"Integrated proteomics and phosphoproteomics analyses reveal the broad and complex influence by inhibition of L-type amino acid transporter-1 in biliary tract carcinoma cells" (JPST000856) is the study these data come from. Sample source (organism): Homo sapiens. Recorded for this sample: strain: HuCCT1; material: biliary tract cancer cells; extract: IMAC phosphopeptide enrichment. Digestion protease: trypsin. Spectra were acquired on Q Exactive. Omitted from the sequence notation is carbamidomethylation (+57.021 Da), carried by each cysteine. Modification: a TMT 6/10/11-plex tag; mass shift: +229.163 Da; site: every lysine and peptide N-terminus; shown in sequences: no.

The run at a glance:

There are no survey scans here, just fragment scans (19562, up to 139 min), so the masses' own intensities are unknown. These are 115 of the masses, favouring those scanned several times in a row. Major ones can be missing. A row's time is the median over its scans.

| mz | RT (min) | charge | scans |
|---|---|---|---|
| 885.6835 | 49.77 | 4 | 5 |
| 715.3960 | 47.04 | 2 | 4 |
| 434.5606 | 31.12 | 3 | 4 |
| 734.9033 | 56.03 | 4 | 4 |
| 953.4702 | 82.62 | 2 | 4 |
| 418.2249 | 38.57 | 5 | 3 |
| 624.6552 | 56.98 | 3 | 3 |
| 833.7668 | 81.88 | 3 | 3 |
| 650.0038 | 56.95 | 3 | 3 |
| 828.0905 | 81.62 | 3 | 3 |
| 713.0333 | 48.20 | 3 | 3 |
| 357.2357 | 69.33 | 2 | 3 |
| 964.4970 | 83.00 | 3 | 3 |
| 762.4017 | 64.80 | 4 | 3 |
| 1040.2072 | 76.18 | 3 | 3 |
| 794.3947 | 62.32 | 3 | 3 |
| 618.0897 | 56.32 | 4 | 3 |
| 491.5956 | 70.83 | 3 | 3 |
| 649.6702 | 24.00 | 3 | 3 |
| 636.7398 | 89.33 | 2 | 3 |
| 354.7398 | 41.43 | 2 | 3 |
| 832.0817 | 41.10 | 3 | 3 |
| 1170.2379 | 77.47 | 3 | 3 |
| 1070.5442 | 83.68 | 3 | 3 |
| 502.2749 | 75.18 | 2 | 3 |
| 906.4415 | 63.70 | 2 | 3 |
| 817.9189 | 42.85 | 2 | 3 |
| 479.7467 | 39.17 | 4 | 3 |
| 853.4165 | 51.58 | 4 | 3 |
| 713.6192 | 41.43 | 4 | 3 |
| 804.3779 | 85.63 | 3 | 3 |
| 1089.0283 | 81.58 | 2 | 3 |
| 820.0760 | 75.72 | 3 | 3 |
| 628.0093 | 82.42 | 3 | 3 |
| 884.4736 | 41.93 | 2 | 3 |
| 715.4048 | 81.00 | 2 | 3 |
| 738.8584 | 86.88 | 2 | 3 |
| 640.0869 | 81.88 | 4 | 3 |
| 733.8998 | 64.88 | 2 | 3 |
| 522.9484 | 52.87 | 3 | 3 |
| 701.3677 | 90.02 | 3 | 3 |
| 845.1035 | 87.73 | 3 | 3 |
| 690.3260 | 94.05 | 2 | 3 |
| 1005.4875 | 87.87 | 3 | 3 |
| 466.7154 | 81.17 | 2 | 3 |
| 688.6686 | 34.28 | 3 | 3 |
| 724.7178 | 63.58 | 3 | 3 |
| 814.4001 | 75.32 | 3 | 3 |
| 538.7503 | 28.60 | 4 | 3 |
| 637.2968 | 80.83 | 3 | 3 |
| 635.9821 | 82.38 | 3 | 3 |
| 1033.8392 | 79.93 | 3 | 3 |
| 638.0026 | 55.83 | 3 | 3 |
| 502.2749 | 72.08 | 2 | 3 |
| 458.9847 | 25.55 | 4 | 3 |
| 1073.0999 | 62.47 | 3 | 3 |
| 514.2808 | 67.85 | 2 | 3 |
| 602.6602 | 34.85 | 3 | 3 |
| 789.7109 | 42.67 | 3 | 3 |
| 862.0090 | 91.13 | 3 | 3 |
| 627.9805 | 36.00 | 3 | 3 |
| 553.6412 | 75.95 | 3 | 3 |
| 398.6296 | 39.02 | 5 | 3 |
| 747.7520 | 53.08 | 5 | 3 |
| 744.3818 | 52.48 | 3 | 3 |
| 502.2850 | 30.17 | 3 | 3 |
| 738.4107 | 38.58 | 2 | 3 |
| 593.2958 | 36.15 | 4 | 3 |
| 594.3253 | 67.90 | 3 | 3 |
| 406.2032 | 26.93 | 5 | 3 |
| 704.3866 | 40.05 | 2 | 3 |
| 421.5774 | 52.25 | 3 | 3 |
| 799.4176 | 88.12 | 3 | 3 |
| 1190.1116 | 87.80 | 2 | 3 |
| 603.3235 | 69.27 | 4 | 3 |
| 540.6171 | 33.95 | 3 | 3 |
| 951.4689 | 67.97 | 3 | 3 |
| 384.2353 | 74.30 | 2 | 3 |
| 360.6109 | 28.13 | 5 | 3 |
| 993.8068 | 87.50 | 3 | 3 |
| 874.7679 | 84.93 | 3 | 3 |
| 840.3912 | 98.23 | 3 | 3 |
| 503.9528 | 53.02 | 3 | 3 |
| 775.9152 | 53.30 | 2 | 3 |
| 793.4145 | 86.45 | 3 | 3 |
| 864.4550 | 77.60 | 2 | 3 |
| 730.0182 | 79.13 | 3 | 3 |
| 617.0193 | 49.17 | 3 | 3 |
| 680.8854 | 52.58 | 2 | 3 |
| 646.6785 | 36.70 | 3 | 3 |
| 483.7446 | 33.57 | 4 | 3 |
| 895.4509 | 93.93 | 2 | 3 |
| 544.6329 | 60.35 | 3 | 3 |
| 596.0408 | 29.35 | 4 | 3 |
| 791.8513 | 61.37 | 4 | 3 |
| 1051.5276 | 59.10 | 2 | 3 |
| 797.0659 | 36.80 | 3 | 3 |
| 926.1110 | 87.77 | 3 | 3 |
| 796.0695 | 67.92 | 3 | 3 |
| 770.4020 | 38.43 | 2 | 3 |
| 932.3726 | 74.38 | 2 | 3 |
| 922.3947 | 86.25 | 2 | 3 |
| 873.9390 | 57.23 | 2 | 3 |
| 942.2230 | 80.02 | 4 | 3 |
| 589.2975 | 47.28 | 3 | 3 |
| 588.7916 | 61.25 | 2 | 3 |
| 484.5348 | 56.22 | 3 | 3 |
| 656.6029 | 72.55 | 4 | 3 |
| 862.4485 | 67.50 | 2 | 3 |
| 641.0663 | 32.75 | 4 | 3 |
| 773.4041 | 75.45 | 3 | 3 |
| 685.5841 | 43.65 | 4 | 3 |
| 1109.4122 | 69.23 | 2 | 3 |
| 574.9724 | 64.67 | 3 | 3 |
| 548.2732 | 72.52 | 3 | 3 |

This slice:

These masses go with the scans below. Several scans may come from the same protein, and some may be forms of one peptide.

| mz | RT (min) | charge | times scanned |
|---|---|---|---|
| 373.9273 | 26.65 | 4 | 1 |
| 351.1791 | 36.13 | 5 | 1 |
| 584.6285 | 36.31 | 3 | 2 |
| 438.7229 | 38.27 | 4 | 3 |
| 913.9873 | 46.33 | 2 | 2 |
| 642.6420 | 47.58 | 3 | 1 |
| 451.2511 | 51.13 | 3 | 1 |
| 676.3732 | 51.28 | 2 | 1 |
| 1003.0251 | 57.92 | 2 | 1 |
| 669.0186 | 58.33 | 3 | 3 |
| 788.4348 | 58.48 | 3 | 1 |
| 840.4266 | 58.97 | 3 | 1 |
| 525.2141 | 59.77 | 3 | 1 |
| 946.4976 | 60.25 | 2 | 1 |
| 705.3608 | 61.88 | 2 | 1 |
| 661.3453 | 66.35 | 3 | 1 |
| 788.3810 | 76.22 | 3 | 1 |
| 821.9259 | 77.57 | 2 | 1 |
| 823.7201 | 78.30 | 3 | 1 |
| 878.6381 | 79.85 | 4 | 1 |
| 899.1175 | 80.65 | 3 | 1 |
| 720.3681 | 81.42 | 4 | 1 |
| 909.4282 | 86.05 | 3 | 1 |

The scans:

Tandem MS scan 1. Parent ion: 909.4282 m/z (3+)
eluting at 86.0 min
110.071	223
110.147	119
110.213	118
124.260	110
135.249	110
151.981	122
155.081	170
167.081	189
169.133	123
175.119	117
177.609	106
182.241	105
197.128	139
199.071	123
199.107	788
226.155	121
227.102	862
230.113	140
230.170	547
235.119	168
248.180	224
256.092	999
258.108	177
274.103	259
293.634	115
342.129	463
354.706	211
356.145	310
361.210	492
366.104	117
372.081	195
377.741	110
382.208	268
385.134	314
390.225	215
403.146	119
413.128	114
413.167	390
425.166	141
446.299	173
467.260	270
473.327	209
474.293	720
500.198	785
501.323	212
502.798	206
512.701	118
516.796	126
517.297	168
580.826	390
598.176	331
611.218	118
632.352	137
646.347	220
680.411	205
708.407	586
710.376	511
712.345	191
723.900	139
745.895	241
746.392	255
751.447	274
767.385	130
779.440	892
Best match: MLPHAPGVQMQAIPEDAIPEES(ph)G (99%)
Annotation:
- H immonium, 110.07
- int. PG, 155.08
- int. PE-CO, 199.11
- int. PE, 227.10
- tag ion, 230.17
- int. PH, 235.12
- y3-H3PO4, 274.10
- int. PED, 342.13
- b4++, 354.71
- int. PEE, 356.15
- b1, 361.21
- y3, 372.08
- int. PGVQ, 382.21
- b5++, 390.23
- y4-H3PO4, 403.15
- int. PEDA, 413.17
- a2, 446.30
- b7++, 467.26
- b2, 474.29
- y5-H3PO4, 500.20
- b8++, 516.80
- b9++, 580.83
- y5, 598.18
- b10++, 646.35
- a4, 680.41
- b4, 708.41
- b11++, 710.38
- b12++, 745.90
- b12++ 13C, 746.39
- a5, 751.45
- b5, 779.44

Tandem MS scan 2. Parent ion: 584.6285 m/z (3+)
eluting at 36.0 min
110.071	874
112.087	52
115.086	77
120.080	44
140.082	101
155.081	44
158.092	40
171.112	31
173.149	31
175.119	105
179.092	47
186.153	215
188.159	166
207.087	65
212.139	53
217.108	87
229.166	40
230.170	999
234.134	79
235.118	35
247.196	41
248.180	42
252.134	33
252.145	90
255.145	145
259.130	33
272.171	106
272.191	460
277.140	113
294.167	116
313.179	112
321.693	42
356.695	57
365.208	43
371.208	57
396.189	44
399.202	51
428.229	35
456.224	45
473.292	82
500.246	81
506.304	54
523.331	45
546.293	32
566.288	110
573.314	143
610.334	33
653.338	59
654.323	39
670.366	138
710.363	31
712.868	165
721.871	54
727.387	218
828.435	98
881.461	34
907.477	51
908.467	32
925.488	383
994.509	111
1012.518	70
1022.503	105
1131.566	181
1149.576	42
Best match: HRHS(ph)PTGPPGFPR (99%)
Annotation:
- H immonium, 110.07
- R-NH3 immonium, 112.09
- F immonium, 120.08
- int. GP, 155.08
- y1-NH3, 158.09
- y1, 175.12
- tag ion, 230.17
- int. GPP, 252.13
- y2-NH3, 255.15
- y2, 272.17
- int. RH, 294.17
- b3-H2O++, 321.69
- b4-H3PO4++, 365.21
- int. PPGF, 399.20
- b2-NH3, 506.30
- b2, 523.33
- y11-H3PO4++, 566.29
- y5, 573.31
- y6-NH3, 653.34
- y6, 670.37
- y7-NH3, 710.36
- y7, 727.39
- y8, 828.44
- y9-H2O, 907.48
- y9-NH3, 908.47
- y9, 925.49
- y10-H3PO4, 994.51
- y11-H3PO4, 1131.57

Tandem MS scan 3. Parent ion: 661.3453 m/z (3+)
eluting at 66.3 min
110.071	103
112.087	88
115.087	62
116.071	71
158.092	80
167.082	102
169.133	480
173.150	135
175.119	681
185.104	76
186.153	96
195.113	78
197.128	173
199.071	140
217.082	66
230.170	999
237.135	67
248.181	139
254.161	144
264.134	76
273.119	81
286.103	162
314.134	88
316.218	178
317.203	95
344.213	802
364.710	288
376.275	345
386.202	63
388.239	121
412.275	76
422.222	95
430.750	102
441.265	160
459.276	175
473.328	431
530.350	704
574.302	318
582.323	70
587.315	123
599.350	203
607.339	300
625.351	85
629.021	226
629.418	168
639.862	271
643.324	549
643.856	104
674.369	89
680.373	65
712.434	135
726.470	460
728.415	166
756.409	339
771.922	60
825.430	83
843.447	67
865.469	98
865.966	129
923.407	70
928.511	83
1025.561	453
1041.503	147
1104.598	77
Best match: SAADS(ph)ISESVPVGPK (98%)
Annotation:
- tag ion, 230.17
- b1, 317.20
- y1, 376.28
- b2, 388.24
- b3-H2O, 441.27
- b3, 459.28
- y2, 473.33
- y3, 530.35
- b4, 574.30
- y4, 629.42
- b5-H3PO4, 643.32
- y5, 726.47
- b6-H3PO4, 756.41
- b7-H3PO4, 843.45
- b7-H2O, 923.41

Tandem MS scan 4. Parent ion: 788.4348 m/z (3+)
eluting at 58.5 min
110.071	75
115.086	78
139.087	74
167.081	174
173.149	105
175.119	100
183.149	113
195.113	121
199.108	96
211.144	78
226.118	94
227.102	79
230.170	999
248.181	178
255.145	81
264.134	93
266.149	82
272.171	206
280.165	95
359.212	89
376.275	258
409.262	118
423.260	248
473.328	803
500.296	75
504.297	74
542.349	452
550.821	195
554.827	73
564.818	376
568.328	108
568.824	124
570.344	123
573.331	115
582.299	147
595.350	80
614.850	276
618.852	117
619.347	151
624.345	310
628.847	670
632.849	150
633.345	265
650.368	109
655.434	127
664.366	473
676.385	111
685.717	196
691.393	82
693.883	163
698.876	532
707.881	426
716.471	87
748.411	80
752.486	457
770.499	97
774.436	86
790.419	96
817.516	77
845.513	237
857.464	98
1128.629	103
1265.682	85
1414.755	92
Best match: EKEPGEQASVPLS(ph)PK (99%)
Annotation:
- int. PL-CO, 183.15
- int. EP-CO, 199.11
- int. PL, 211.14
- int. EP, 227.10
- tag ion, 230.17
- b1, 359.21
- y1, 376.28
- b3++, 423.26
- y2, 473.33
- b5++, 500.30
- y3-H3PO4, 542.35
- b6++, 564.82
- b7++, 628.85
- y4-H3PO4, 655.43
- b8++, 664.37
- b9-H2O++, 698.88
- b9++, 707.88
- b2, 716.47
- b10-H2O++, 748.41
- y5-H3PO4, 752.49
- a3, 817.52
- b3, 845.51
- b6, 1128.63
- b9, 1414.76

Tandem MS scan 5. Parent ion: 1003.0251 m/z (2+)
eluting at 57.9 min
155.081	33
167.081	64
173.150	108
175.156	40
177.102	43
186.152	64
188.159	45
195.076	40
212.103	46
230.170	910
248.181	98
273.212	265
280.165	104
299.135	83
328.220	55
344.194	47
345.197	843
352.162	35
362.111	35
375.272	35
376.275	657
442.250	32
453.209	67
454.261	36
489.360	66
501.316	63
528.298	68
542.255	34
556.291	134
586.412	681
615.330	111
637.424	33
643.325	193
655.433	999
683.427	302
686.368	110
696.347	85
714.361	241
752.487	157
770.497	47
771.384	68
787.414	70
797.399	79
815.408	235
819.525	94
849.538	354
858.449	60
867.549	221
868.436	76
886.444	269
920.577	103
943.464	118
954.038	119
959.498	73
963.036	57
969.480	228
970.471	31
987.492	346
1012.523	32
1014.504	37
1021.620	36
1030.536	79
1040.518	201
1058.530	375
Best match: DPNSATATAPPS(ph)PLK (99%)
Annotation:
- int. PN, 212.10
- tag ion, 230.17
- int. PNS, 299.14
- b1, 345.20
- int. PPS(ph), 362.11
- y1, 376.28
- b2, 442.25
- y2, 489.36
- a3, 528.30
- int. PNSATA, 542.26
- b3, 556.29
- y3, 586.41
- a4, 615.33
- b4, 643.33
- y4-H3PO4, 655.43
- a5, 686.37
- b5-H2O, 696.35
- b5, 714.36
- y5-H3PO4, 752.49
- a6, 787.41
- b6-H2O, 797.40
- b6, 815.41
- y6-H3PO4, 849.54
- a7, 858.45
- b7-H2O, 868.44
- b7, 886.44
- y7-H3PO4, 920.58
- precursor-H3PO4++, 954.04
- a8, 959.50
- b8-H2O, 969.48
- b8-NH3, 970.47
- b8, 987.49
- y8-H3PO4, 1021.62
- a9, 1030.54
- b9-H2O, 1040.52
- b9, 1058.53

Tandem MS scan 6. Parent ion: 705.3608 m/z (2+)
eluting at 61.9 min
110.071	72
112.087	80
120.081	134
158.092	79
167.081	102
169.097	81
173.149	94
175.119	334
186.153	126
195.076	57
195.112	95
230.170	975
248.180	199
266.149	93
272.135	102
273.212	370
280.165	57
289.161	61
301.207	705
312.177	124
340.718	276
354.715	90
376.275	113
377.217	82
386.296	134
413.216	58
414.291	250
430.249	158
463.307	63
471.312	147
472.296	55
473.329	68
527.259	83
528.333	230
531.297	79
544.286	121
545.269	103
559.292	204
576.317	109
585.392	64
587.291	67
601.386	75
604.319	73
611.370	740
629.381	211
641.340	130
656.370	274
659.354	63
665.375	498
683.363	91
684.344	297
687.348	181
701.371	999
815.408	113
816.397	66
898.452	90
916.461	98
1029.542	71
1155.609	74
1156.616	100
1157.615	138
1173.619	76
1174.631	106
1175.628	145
Best match: AIGGT(ph)PPAFNR (99%)
Annotation:
- R-NH3 immonium, 112.09
- F immonium, 120.08
- y1-NH3, 158.09
- int. PA, 169.10
- y1, 175.12
- int. PP, 195.11
- tag ion, 230.17
- int. PPA, 266.15
- y2-NH3, 272.14
- a1, 273.21
- y2, 289.16
- b1, 301.21
- a2, 386.30
- int. PPAF, 413.22
- b2, 414.29
- b3, 471.31
- int. PPAFN, 527.26
- b4, 528.33
- y5-NH3, 587.29
- y5, 604.32
- b5-H3PO4, 611.37
- precursor-H3PO4++, 656.37
- y6-NH3, 684.34
- y6, 701.37
- y9-H3PO4, 898.45

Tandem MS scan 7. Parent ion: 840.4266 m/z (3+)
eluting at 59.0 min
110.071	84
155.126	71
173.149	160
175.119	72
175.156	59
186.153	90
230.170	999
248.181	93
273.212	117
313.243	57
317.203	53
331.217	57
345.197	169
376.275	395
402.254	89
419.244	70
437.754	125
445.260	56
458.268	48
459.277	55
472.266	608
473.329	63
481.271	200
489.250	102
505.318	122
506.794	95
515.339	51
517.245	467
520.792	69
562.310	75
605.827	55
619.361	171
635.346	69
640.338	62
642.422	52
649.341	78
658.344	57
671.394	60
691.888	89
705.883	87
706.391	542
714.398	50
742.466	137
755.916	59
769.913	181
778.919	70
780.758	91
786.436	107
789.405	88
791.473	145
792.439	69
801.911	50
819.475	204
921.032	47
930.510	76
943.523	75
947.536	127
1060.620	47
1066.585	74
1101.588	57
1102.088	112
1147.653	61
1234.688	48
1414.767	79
Best match: DGDKS(ph)PM(ox)SSLQISNEK (99%)
Annotation:
- tag ion, 230.17
- a1, 317.20
- b1, 345.20
- y1, 376.28
- b4++, 437.75
- b5-H3PO4++, 472.27
- a3, 489.25
- y2, 505.32
- b3, 517.25
- b6-H3PO4++, 520.79
- y3, 619.36
- y4, 706.39
- b11-H3PO4++, 801.91
- y5, 819.48
- y6-NH3, 930.51
- b5-H3PO4, 943.52
- y6, 947.54
- y7, 1060.62
- y8, 1147.65
- y9, 1234.69
- y11-CH4SO, 1414.77

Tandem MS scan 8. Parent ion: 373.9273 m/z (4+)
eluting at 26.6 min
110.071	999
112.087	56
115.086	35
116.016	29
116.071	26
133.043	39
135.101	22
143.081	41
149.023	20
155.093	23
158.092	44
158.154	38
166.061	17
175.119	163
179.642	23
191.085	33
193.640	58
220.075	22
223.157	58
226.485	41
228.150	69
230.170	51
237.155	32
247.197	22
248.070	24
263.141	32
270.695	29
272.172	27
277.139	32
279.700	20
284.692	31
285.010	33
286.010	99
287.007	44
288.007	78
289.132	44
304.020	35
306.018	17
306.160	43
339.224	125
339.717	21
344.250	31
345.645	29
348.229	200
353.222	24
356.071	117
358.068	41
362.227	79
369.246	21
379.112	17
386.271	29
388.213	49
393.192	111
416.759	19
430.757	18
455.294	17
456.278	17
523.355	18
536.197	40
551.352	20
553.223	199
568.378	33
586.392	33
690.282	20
Best match: RS(ph)LHHCSMR (99%)
Annotation:
- H immonium, 110.07
- R-NH3 immonium, 112.09
- C(cam) immonium, 133.04
- y1-NH3, 158.09
- y1, 175.12
- b1++, 193.64
- int. CS-CO, 220.08
- b2-H3PO4++, 228.15
- tag ion, 230.17
- int. CS, 248.07
- b2++, 277.14
- b3-H3PO4++, 284.69
- y2-NH3, 289.13
- y2, 306.16
- y5++, 345.65
- b4-H3PO4++, 353.22
- int. CSM, 379.11
- b1, 386.27
- y3, 393.19
- b2-H3PO4, 455.29
- y4-NH3, 536.20
- y4, 553.22
- b3-H3PO4, 568.38
- y5, 690.28

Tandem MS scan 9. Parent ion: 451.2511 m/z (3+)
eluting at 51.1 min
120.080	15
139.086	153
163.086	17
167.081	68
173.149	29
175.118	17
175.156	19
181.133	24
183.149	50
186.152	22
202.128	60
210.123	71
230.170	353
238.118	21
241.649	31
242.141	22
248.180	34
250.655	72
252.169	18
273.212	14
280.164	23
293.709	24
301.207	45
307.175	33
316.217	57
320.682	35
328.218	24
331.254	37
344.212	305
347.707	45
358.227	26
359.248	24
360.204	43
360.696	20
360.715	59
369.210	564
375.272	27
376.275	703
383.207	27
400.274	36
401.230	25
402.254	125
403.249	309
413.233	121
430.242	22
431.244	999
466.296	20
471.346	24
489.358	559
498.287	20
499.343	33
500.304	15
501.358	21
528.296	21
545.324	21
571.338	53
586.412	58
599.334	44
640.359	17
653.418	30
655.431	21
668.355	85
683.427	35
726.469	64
Best match: NSPAS(ph)PLK (99%)
Annotation:
- tag ion, 230.17
- y3++, 293.71
- a1, 316.22
- y4-H3PO4++, 328.22
- b1, 344.21
- y1-NH3, 359.25
- y1, 376.28
- a2, 403.25
- b2-H2O, 413.23
- b2, 431.24
- y2-H2O, 471.35
- y2, 489.36
- a3, 500.30
- b3, 528.30
- a4, 571.34
- y3, 586.41
- b4, 599.33
- y4-H3PO4, 655.43
- b5-H3PO4, 668.36
- y5-H3PO4, 726.47

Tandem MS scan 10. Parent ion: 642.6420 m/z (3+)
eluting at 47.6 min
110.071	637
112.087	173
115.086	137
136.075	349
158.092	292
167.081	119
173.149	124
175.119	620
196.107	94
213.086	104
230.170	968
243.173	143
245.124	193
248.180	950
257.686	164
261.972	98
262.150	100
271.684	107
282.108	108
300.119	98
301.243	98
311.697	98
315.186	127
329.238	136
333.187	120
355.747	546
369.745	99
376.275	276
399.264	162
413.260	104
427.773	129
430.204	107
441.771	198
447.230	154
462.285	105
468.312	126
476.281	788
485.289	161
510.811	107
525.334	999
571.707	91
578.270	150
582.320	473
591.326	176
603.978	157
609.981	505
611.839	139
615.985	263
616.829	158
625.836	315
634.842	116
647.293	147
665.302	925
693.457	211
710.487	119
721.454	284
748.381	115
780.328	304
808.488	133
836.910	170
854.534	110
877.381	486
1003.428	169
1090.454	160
Best match: VRGPVSGS(ph)PDSMNASR (99%)
Annotation:
- R-NH3 immonium, 112.09
- y1-NH3, 158.09
- y1, 175.12
- int. PD, 213.09
- tag ion, 230.17
- b2++, 243.17
- y2-NH3, 245.12
- y2, 262.15
- b3++, 271.68
- int. PDS-H2O, 282.11
- int. PDS, 300.12
- a1, 301.24
- b4-NH3++, 311.70
- b1, 329.24
- y3, 333.19
- b5++, 369.75
- b6++, 413.26
- y4-NH3, 430.20
- b7++, 441.77
- y4, 447.23
- b2-NH3, 468.31
- b8-H3PO4++, 476.28
- b3-NH3, 525.33
- y5, 578.27
- b10-H3PO4++, 582.32
- precursor-H3PO4+++, 609.98
- b11-H3PO4++, 625.84
- y6-H2O, 647.29
- y6, 665.30
- b5-NH3, 721.45
- b13-H3PO4++, 748.38
- y7, 780.33
- b6-NH3, 808.49
- y8, 877.38
- y10-H3PO4, 1003.43
- y11-H3PO4, 1090.45

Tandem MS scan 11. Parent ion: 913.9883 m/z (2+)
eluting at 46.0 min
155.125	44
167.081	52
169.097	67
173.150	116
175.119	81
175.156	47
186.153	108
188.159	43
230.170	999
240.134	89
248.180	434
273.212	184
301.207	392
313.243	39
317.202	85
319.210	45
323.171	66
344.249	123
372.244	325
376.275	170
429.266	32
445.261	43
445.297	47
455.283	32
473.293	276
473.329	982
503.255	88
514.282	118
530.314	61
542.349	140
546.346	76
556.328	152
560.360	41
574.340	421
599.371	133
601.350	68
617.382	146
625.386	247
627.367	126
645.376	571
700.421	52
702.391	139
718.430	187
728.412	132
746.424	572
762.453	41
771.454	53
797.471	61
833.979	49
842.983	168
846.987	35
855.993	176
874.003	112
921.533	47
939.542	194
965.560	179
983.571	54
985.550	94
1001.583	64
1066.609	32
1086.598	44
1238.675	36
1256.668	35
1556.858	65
Best match: AATTATPAATT(ph)SPK (55%) or AATTATPAATTS(ph)PK (40%)
Annotation, taking the likeliest candidate:
- int. PA, 169.10
- tag ion, 230.17
- int. PAA, 240.13
- a1, 273.21
- b1, 301.21
- a2, 344.25
- b2, 372.24
- y1, 376.28
- a3, 445.30
- b3-H2O, 455.28
- b3, 473.29
- y2, 473.33
- y3-H2O, 542.35
- a4, 546.35
- b4-H2O, 556.33
- y3, 560.36
- b4, 574.34
- a5, 617.38
- b5-H2O, 627.37
- b5, 645.38
- a6, 718.43
- b6-H2O, 728.41
- b6, 746.42
- y8-H3PO4, 983.57
- b9, 985.55
- b10, 1086.60
- b12-H3PO4, 1256.67

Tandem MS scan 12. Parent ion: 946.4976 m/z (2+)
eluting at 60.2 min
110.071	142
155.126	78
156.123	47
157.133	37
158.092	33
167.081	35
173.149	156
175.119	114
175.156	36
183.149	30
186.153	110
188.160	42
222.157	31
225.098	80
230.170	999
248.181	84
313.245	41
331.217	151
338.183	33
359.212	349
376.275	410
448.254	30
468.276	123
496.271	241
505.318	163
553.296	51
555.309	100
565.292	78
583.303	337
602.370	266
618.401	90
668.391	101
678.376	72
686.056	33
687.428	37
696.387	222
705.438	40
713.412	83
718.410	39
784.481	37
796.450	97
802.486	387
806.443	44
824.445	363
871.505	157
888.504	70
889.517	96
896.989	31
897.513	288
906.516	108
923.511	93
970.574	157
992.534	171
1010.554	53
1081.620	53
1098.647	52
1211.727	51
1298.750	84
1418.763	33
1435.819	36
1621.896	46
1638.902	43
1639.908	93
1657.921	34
Best match: EHSLQVS(ph)PSLEK (99%)
Annotation:
- H immonium, 110.07
- int. HS, 225.10
- tag ion, 230.17
- a1, 331.22
- int. HSL, 338.18
- b1, 359.21
- y1, 376.28
- a2, 468.28
- b2, 496.27
- y2, 505.32
- a3, 555.31
- b3-H2O, 565.29
- b3, 583.30
- y3, 618.40
- a4, 668.39
- b4-H2O, 678.38
- y4-H2O, 687.43
- b4, 696.39
- y4, 705.44
- y11-H3PO4++, 718.41
- y5-H2O, 784.48
- a5, 796.45
- y5, 802.49
- b5-H2O, 806.44
- b5, 824.45
- y6-H3PO4, 871.51
- precursor-H3PO4++, 897.51
- b6, 923.51
- y7-H3PO4, 970.57
- b7-H3PO4, 992.53
- y9-H3PO4, 1211.73
- y10-H3PO4, 1298.75
- y11-H3PO4, 1435.82

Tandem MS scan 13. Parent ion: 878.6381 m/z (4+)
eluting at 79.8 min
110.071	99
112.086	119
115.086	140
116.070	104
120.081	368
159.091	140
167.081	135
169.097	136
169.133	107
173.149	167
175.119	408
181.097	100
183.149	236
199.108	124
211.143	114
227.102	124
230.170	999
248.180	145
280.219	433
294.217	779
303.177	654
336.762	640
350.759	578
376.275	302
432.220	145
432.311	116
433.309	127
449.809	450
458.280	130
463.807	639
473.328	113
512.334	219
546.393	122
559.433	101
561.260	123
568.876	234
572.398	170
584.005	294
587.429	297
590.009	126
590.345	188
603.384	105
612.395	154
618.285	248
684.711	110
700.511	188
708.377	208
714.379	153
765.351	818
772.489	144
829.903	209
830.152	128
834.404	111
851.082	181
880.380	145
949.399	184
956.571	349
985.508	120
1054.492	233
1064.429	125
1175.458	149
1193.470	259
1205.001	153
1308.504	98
Best match: KLPEPLS(ph)WRSDEEDEDS(ph)DFGEEQR (55%) or KLPEPLSWRS(ph)DEEDEDS(ph)DFGEEQR (45%)
Annotation, taking the likeliest candidate:
- R-NH3 immonium, 112.09
- F immonium, 120.08
- W immonium, 159.09
- y1, 175.12
- int. LP-CO, 183.15
- int. PE-CO, 199.11
- int. LP, 211.14
- int. PE, 227.10
- tag ion, 230.17
- b1++, 294.22
- y2, 303.18
- b2++, 350.76
- y3, 432.22
- b4++, 463.81
- b5++, 512.33
- a1, 559.43
- y4, 561.26
- b6++, 568.88
- b1, 587.43
- b7-H3PO4++, 603.38
- y5, 618.29
- b2, 700.51
- y6, 765.35
- y7, 880.38
- y8-H3PO4, 949.40
- y9-H3PO4, 1064.43
- y10-H3PO4, 1193.47
- y11-H3PO4, 1308.50

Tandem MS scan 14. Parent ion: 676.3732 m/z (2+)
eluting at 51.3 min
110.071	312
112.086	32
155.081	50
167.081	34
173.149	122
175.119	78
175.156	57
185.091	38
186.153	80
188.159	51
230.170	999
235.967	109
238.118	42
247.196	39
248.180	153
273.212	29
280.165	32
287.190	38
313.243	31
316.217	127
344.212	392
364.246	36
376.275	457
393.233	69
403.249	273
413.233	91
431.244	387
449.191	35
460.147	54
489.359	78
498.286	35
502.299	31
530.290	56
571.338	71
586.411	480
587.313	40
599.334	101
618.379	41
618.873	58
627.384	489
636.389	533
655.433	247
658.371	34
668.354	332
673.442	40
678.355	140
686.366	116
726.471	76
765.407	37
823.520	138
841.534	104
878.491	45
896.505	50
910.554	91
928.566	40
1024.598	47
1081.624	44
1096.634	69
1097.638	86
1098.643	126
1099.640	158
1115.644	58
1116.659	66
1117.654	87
Same neutral mass as scan 9, in a different charge state and at about the same time. Recurring here: scan 9's b1, b2, b4, y1, y2 and y3.
Best match: NSPAS(ph)PLK (99%)
Annotation:
- int. SP-H2O, 167.08
- int. SP, 185.09
- tag ion, 230.17
- a1, 316.22
- b1, 344.21
- y1, 376.28
- a2, 403.25
- b2-H2O, 413.23
- b2, 431.24
- y2, 489.36
- a4, 571.34
- y3, 586.41
- b4, 599.33
- precursor-H3PO4++, 627.38
- y4-H3PO4, 655.43
- b5-H3PO4, 668.35
- y5-H3PO4, 726.47
- b6-H3PO4, 765.41
- y6-H3PO4, 823.52
- b7-H3PO4, 878.49
- y7-H3PO4, 910.55

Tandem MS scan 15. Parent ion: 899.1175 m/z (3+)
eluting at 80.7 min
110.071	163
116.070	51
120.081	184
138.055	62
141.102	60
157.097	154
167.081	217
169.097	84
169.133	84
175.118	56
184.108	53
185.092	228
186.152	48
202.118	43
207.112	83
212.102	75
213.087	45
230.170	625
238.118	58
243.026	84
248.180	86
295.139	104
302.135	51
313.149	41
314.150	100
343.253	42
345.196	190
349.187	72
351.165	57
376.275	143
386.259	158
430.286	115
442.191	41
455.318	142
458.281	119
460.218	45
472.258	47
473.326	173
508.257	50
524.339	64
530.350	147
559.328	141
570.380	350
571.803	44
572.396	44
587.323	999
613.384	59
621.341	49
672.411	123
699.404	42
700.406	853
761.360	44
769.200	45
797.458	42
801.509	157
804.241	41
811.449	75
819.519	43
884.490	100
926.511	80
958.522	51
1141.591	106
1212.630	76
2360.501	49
Best match: DLELPSQEAPSFQGTES(ph)PKP (90%) or DLELPSQEAPSFQGT(ph)ESPKP (10%)
Annotation, taking the likeliest candidate:
- y1, 116.07
- F immonium, 120.08
- int. AP-CO, 141.10
- int. PS-CO, 157.10
- int. PS-H2O, 167.08
- int. AP, 169.10
- int. PS, 185.09
- tag ion, 230.17
- int. PSQ-H2O, 295.14
- int. PSQ, 313.15
- b1, 345.20
- a2, 430.29
- int. PSQE, 442.19
- y2-H2O, 455.32
- b2, 458.28
- int. PSFQ, 460.22
- y2, 473.33
- a3, 559.33
- y3, 570.38
- b3, 587.32
- a4, 672.41
- b4, 700.41
- b5, 797.46
- b6, 884.49
- y7-H3PO4, 926.51
- b8, 1141.59
- b9, 1212.63

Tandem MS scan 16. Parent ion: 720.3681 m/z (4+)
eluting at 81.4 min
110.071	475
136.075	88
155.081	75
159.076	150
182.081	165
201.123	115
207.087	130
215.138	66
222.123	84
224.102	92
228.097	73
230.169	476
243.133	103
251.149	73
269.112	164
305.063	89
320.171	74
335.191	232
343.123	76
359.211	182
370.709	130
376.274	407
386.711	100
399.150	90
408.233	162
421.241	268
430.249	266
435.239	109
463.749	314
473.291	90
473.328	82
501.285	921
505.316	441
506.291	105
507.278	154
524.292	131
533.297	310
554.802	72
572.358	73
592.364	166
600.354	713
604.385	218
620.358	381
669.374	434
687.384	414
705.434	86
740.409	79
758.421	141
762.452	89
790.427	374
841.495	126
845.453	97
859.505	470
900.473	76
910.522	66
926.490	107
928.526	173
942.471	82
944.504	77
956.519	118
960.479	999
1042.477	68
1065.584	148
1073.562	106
Best match: EAAVSASDILQESAIHS(ph)PGTVEK at M+1 (90%) or EAAVSASDILQ(deam)ESAIHS(ph)PGTVEK (5%)
Annotation, taking the likeliest candidate:
- H immonium, 110.07
- int. PG, 155.08
- int. SA, 159.08
- int. TV, 201.12
- tag ion, 230.17
- int. IH, 251.15
- int. HS(ph), 305.06
- b1, 359.21
- y1, 376.27
- b2, 430.25
- a3, 473.29
- b3, 501.29
- y2, 505.32
- y8-H3PO4++, 533.30
- a4, 572.36
- b4, 600.35
- y3, 604.39
- b5-H2O, 669.37
- b5, 687.38
- y4, 705.43
- b6-H2O, 740.41
- b6, 758.42
- y5, 762.45
- y6-H2O, 841.50
- b7, 845.45
- y6, 859.51
- b16++, 926.49
- y7-H3PO4, 928.53
- b8-H2O, 942.47
- b8, 960.48
- y8-H3PO4, 1065.58
- b9, 1073.56

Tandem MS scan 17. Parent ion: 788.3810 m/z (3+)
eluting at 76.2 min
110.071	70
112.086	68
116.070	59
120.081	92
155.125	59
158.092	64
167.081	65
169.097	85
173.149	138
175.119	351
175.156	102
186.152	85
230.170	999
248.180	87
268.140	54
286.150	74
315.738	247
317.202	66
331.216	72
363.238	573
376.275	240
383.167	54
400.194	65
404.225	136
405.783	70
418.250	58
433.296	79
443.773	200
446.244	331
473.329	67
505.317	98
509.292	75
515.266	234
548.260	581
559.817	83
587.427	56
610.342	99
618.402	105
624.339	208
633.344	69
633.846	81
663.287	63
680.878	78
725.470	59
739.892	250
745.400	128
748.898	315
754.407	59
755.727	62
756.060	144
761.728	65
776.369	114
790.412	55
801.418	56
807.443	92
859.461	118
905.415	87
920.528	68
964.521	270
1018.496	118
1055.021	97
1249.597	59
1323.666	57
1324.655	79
Best match: TDKT(ph)MTELEIDMNQR (98%)
Annotation:
- R-NH3 immonium, 112.09
- y1-NH3, 158.09
- y1, 175.12
- tag ion, 230.17
- y2-NH3, 286.15
- b1, 331.22
- y3-NH3, 400.19
- a2, 418.25
- b4-H3PO4++, 443.77
- b2, 446.24
- b5-H3PO4++, 509.29
- y4, 548.26
- b6-H3PO4++, 559.82
- b7-H3PO4++, 624.34
- y5, 663.29
- b8-H3PO4++, 680.88
- b9-H3PO4++, 745.40
- precursor-H3PO4+++, 755.73
- precursor-H3PO4+++ 13C, 756.06
- y6, 776.37
- b11-H3PO4++, 859.46
- y7, 905.42
- y8, 1018.50

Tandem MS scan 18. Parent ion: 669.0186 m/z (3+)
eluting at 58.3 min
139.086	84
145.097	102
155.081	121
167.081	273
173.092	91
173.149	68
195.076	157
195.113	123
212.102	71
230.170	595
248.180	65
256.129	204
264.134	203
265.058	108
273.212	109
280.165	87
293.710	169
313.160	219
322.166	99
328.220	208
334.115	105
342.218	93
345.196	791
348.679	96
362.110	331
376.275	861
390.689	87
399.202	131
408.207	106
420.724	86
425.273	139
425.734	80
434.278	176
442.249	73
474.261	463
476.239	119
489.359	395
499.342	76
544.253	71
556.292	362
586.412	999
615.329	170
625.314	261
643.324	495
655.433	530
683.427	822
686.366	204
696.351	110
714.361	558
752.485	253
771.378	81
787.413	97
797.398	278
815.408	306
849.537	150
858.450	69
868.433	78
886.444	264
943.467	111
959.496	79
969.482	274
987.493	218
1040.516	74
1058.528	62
Same neutral mass as scan 5, at another charge and at about the same time. Shared peaks include scan 5's b5, b6, b7, b8, b9, y1, y2 and y3.
Best match: DPNSATATAPPS(ph)PLK (99%)
Annotation:
- int. AT-CO, 145.10
- int. AT-H2O, 155.08
- int. AT, 173.09
- int. PP, 195.11
- int. PN, 212.10
- tag ion, 230.17
- int. PS(ph), 265.06
- y3++, 293.71
- y4-H3PO4++, 328.22
- b1, 345.20
- int. PPS(ph), 362.11
- y1, 376.28
- y6-H3PO4++, 425.27
- y5++, 425.73
- b2, 442.25
- y6++, 474.26
- y2, 489.36
- b3, 556.29
- y3, 586.41
- a4, 615.33
- b4-H2O, 625.31
- b4, 643.32
- y4-H3PO4, 655.43
- a5, 686.37
- b5-H2O, 696.35
- b5, 714.36
- y5-H3PO4, 752.49
- a6, 787.41
- b6-H2O, 797.40
- b6, 815.41
- y6-H3PO4, 849.54
- a7, 858.45
- b7-H2O, 868.43
- b7, 886.44
- a8, 959.50
- b8-H2O, 969.48
- b8, 987.49
- b9-H2O, 1040.52
- b9, 1058.53

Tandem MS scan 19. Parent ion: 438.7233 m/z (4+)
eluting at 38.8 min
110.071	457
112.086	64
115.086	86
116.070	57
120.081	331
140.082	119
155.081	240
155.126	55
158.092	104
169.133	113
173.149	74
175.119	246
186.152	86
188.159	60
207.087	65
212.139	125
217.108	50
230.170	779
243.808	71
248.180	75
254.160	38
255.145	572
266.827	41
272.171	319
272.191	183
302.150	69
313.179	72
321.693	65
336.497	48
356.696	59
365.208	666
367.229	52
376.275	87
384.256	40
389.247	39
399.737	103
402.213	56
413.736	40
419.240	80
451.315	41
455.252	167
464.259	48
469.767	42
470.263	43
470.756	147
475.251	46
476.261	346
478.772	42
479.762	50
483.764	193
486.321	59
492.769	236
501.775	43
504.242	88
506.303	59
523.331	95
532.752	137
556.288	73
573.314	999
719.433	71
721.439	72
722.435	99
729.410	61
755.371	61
The same neutral mass as scan 2, in a different charge state, but 3 min later. The peaks in common include scan 2's b2, y1, y2 and y5.
Best match: HRHS(ph)PTGPPGFPR (99%)
Annotation:
- H immonium, 110.07
- R-NH3 immonium, 112.09
- F immonium, 120.08
- int. GP, 155.08
- y1-NH3, 158.09
- y1, 175.12
- tag ion, 230.17
- y2-H2O, 254.16
- y2-NH3, 255.15
- y2, 272.17
- int. PGF, 302.15
- b3-H2O++, 321.69
- b4-H3PO4++, 365.21
- b1, 367.23
- y3-NH3, 402.21
- b5-H3PO4++, 413.74
- y3, 419.24
- b6-H3PO4++, 464.26
- y4, 476.26
- b7-H3PO4++, 492.77
- b6-H2O++, 504.24
- b2-NH3, 506.30
- b2, 523.33
- b7-H2O++, 532.75
- y5-NH3, 556.29
- y5, 573.31
- b4-H3PO4, 729.41

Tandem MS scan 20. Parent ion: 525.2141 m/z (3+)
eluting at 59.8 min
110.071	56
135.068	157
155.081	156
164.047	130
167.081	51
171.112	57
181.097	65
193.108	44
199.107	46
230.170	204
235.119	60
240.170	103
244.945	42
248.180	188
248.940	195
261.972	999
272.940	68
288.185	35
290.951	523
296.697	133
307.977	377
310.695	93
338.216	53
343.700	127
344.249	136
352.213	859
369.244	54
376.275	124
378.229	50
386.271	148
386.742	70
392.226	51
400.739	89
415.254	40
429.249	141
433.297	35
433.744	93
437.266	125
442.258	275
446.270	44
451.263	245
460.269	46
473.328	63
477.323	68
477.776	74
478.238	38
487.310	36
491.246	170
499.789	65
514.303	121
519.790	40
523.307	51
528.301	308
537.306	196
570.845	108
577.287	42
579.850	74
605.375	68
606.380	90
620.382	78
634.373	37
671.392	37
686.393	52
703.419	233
Best match: unknown

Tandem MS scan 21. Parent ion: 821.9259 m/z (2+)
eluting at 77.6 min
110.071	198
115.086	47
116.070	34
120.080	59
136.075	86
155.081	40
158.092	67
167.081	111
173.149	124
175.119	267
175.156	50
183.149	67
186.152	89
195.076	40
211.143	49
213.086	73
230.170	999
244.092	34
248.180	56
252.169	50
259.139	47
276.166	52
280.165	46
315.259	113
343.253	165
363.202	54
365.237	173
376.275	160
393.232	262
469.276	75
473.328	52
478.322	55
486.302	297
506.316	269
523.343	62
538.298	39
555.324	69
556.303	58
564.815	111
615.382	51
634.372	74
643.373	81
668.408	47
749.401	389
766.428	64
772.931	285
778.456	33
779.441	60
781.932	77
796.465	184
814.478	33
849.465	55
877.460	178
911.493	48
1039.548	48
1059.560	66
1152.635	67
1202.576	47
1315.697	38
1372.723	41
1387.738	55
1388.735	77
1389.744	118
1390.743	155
Best match: YLQDQLS(ph)PLTR (99%)
Annotation:
- Y immonium, 136.08
- y1-NH3, 158.09
- y1, 175.12
- int. PL-CO, 183.15
- int. PL, 211.14
- tag ion, 230.17
- int. QD, 244.09
- y2-NH3, 259.14
- y2, 276.17
- a1, 365.24
- b1, 393.23
- y4-NH3, 469.28
- a2, 478.32
- y4, 486.30
- b2, 506.32
- y5-H3PO4, 555.32
- b3, 634.37
- y6-H3PO4, 668.41
- b4, 749.40
- precursor-H3PO4++, 772.93
- y7-H3PO4, 796.47
- a5, 849.47
- b5, 877.46
- y8-H3PO4, 911.49
- y9-H3PO4, 1039.55
- b7-H3PO4, 1059.56
- y10-H3PO4, 1152.64

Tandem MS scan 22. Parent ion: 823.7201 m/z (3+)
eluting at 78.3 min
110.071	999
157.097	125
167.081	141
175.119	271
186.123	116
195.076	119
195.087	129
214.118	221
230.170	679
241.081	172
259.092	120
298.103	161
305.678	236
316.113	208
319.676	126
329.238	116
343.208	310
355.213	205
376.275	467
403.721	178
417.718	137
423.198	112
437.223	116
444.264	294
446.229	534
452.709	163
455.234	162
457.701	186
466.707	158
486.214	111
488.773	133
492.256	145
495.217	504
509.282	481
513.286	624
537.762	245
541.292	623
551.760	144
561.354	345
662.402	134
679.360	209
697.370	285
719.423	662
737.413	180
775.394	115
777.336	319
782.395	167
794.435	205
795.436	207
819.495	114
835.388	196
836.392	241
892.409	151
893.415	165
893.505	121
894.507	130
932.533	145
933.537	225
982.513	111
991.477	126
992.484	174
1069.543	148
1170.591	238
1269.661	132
Best match: VDS(ph)PSHGLVTSSLCIPS(ph)PAR (98%)
Annotation:
- H immonium, 110.07
- y1, 175.12
- int. HG, 195.09
- tag ion, 230.17
- b1, 329.24
- y3, 343.21
- b6-H3PO4++, 417.72
- b2, 444.26
- b7-H3PO4++, 446.23
- b6-H2O++, 457.70
- b6++, 466.71
- b7-H2O++, 486.21
- int. PSHGL, 492.26
- b7++, 495.22
- y5-H3PO4, 509.28
- b3-H3PO4, 513.29
- b8++, 551.76
- b5-H3PO4, 697.37
- b5-H2O, 777.34
- y7-H3PO4, 782.40
- y9-H3PO4, 982.51
- y10-H3PO4, 1069.54
- y11-H3PO4, 1170.59
- y12-H3PO4, 1269.66

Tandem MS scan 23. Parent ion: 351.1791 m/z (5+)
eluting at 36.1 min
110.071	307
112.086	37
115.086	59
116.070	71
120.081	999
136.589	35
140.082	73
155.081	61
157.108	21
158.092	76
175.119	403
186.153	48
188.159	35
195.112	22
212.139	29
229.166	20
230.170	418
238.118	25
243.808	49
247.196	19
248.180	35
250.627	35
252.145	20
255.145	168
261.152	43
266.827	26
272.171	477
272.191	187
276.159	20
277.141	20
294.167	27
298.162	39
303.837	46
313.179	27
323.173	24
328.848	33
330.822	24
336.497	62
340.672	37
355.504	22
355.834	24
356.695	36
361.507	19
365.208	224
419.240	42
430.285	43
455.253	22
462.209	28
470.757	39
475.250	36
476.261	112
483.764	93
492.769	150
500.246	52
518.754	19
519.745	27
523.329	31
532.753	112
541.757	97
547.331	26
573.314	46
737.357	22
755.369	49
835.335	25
Same neutral mass as scan 2, in a different charge state and at about the same time. Recurring here: scan 2's b2, y1, y2 and y5.
Best match: HRHS(ph)PTGPPGFPR (98%)
Annotation:
- H immonium, 110.07
- R-NH3 immonium, 112.09
- F immonium, 120.08
- y2++, 136.59
- int. GP, 155.08
- y1-H2O, 157.11
- y1-NH3, 158.09
- y1, 175.12
- int. PP, 195.11
- tag ion, 230.17
- y2-NH3, 255.15
- y2, 272.17
- int. RH, 294.17
- b7+++, 361.51
- b4-H3PO4++, 365.21
- y3, 419.24
- y4, 476.26
- b7-H3PO4++, 492.77
- b2, 523.33
- b7-H2O++, 532.75
- b7++, 541.76
- y5, 573.31

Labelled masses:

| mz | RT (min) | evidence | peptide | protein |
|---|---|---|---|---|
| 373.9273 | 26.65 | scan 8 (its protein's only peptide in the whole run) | RS(ph)LHHCSMR | RHBDF2 (rests on one peptide) |
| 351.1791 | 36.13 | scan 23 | HRHS(ph)PTGPPGFPR | RBM10 |
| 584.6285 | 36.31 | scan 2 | HRHS(ph)PTGPPGFPR | RBM10 |
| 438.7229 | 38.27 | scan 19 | HRHS(ph)PTGPPGFPR | RBM10 |
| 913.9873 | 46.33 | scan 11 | AATTATPAATT(ph)SPK (site uncertain) | RREB1 |
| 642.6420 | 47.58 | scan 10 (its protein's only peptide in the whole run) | VRGPVSGS(ph)PDSMNASR | IKBKB (rests on one peptide) |
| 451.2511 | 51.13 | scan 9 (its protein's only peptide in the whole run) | NSPAS(ph)PLK | AKAP10 (rests on one peptide) |
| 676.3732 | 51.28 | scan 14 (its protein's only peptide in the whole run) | NSPAS(ph)PLK | AKAP10 (rests on one peptide) |
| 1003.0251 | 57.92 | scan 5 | DPNSATATAPPS(ph)PLK | RREB1 |
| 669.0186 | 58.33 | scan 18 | DPNSATATAPPS(ph)PLK | RREB1 |
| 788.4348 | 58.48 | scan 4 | EKEPGEQASVPLS(ph)PK | HTT |
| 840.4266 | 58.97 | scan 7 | DGDKS(ph)PM(ox)SSLQISNEK | DAXX |
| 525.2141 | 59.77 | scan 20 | no label | - |
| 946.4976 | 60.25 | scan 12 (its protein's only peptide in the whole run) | EHSLQVS(ph)PSLEK | KIF20A (rests on one peptide) |
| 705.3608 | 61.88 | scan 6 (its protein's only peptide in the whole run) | AIGGT(ph)PPAFNR | NONO (rests on one peptide) |
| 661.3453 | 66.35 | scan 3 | SAADS(ph)ISESVPVGPK | USP5 |
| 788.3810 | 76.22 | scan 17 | TDKT(ph)MTELEIDMNQR | USP5 |
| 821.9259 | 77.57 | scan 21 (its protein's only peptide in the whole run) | YLQDQLS(ph)PLTR | TNIP1 (rests on one peptide) |
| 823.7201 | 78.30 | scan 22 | VDS(ph)PSHGLVTSSLCIPS(ph)PAR | DAXX |
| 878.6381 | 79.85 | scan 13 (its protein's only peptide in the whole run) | KLPEPLS(ph)WRSDEEDEDS(ph)DFGEEQR (site uncertain) | GPAM (rests on one peptide) |
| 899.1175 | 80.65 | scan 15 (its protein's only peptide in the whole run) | DLELPSQEAPSFQGTES(ph)PKP (site uncertain) | RHBDF2 (rests on one peptide) |
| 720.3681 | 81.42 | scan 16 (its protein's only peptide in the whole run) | EAAVSASDILQESAIHS(ph)PGTVEK at M+1 | CUSTOS (rests on one peptide) |
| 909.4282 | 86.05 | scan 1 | MLPHAPGVQMQAIPEDAIPEES(ph)G | HDAC1 |

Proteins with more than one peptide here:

- Scans 3 and 17: 2 peptides of Ubiquitin carboxyl-terminal hydrolase 5 (USP5, P45974). These scans cover residues 289-303 and 779-793 of its 858 residues.
- Scans 5, 11 and 18: 2 peptides of Ras-responsive element-binding protein 1 (RREB1, Q92766). These scans cover residues 150-164 and 1111-1124 of its 1687 residues.
- Scans 7 and 22: 2 peptides of Death domain-associated protein 6 (DAXX, Q9UER7). These scans cover residues 491-506 and 686-705 of its 740 residues.
- Scans 8 and 15: 2 peptides of Inactive rhomboid protein 2 (RHBDF2, Q6PJF5). These scans cover residues 142-150 and 161-180 of its 856 residues.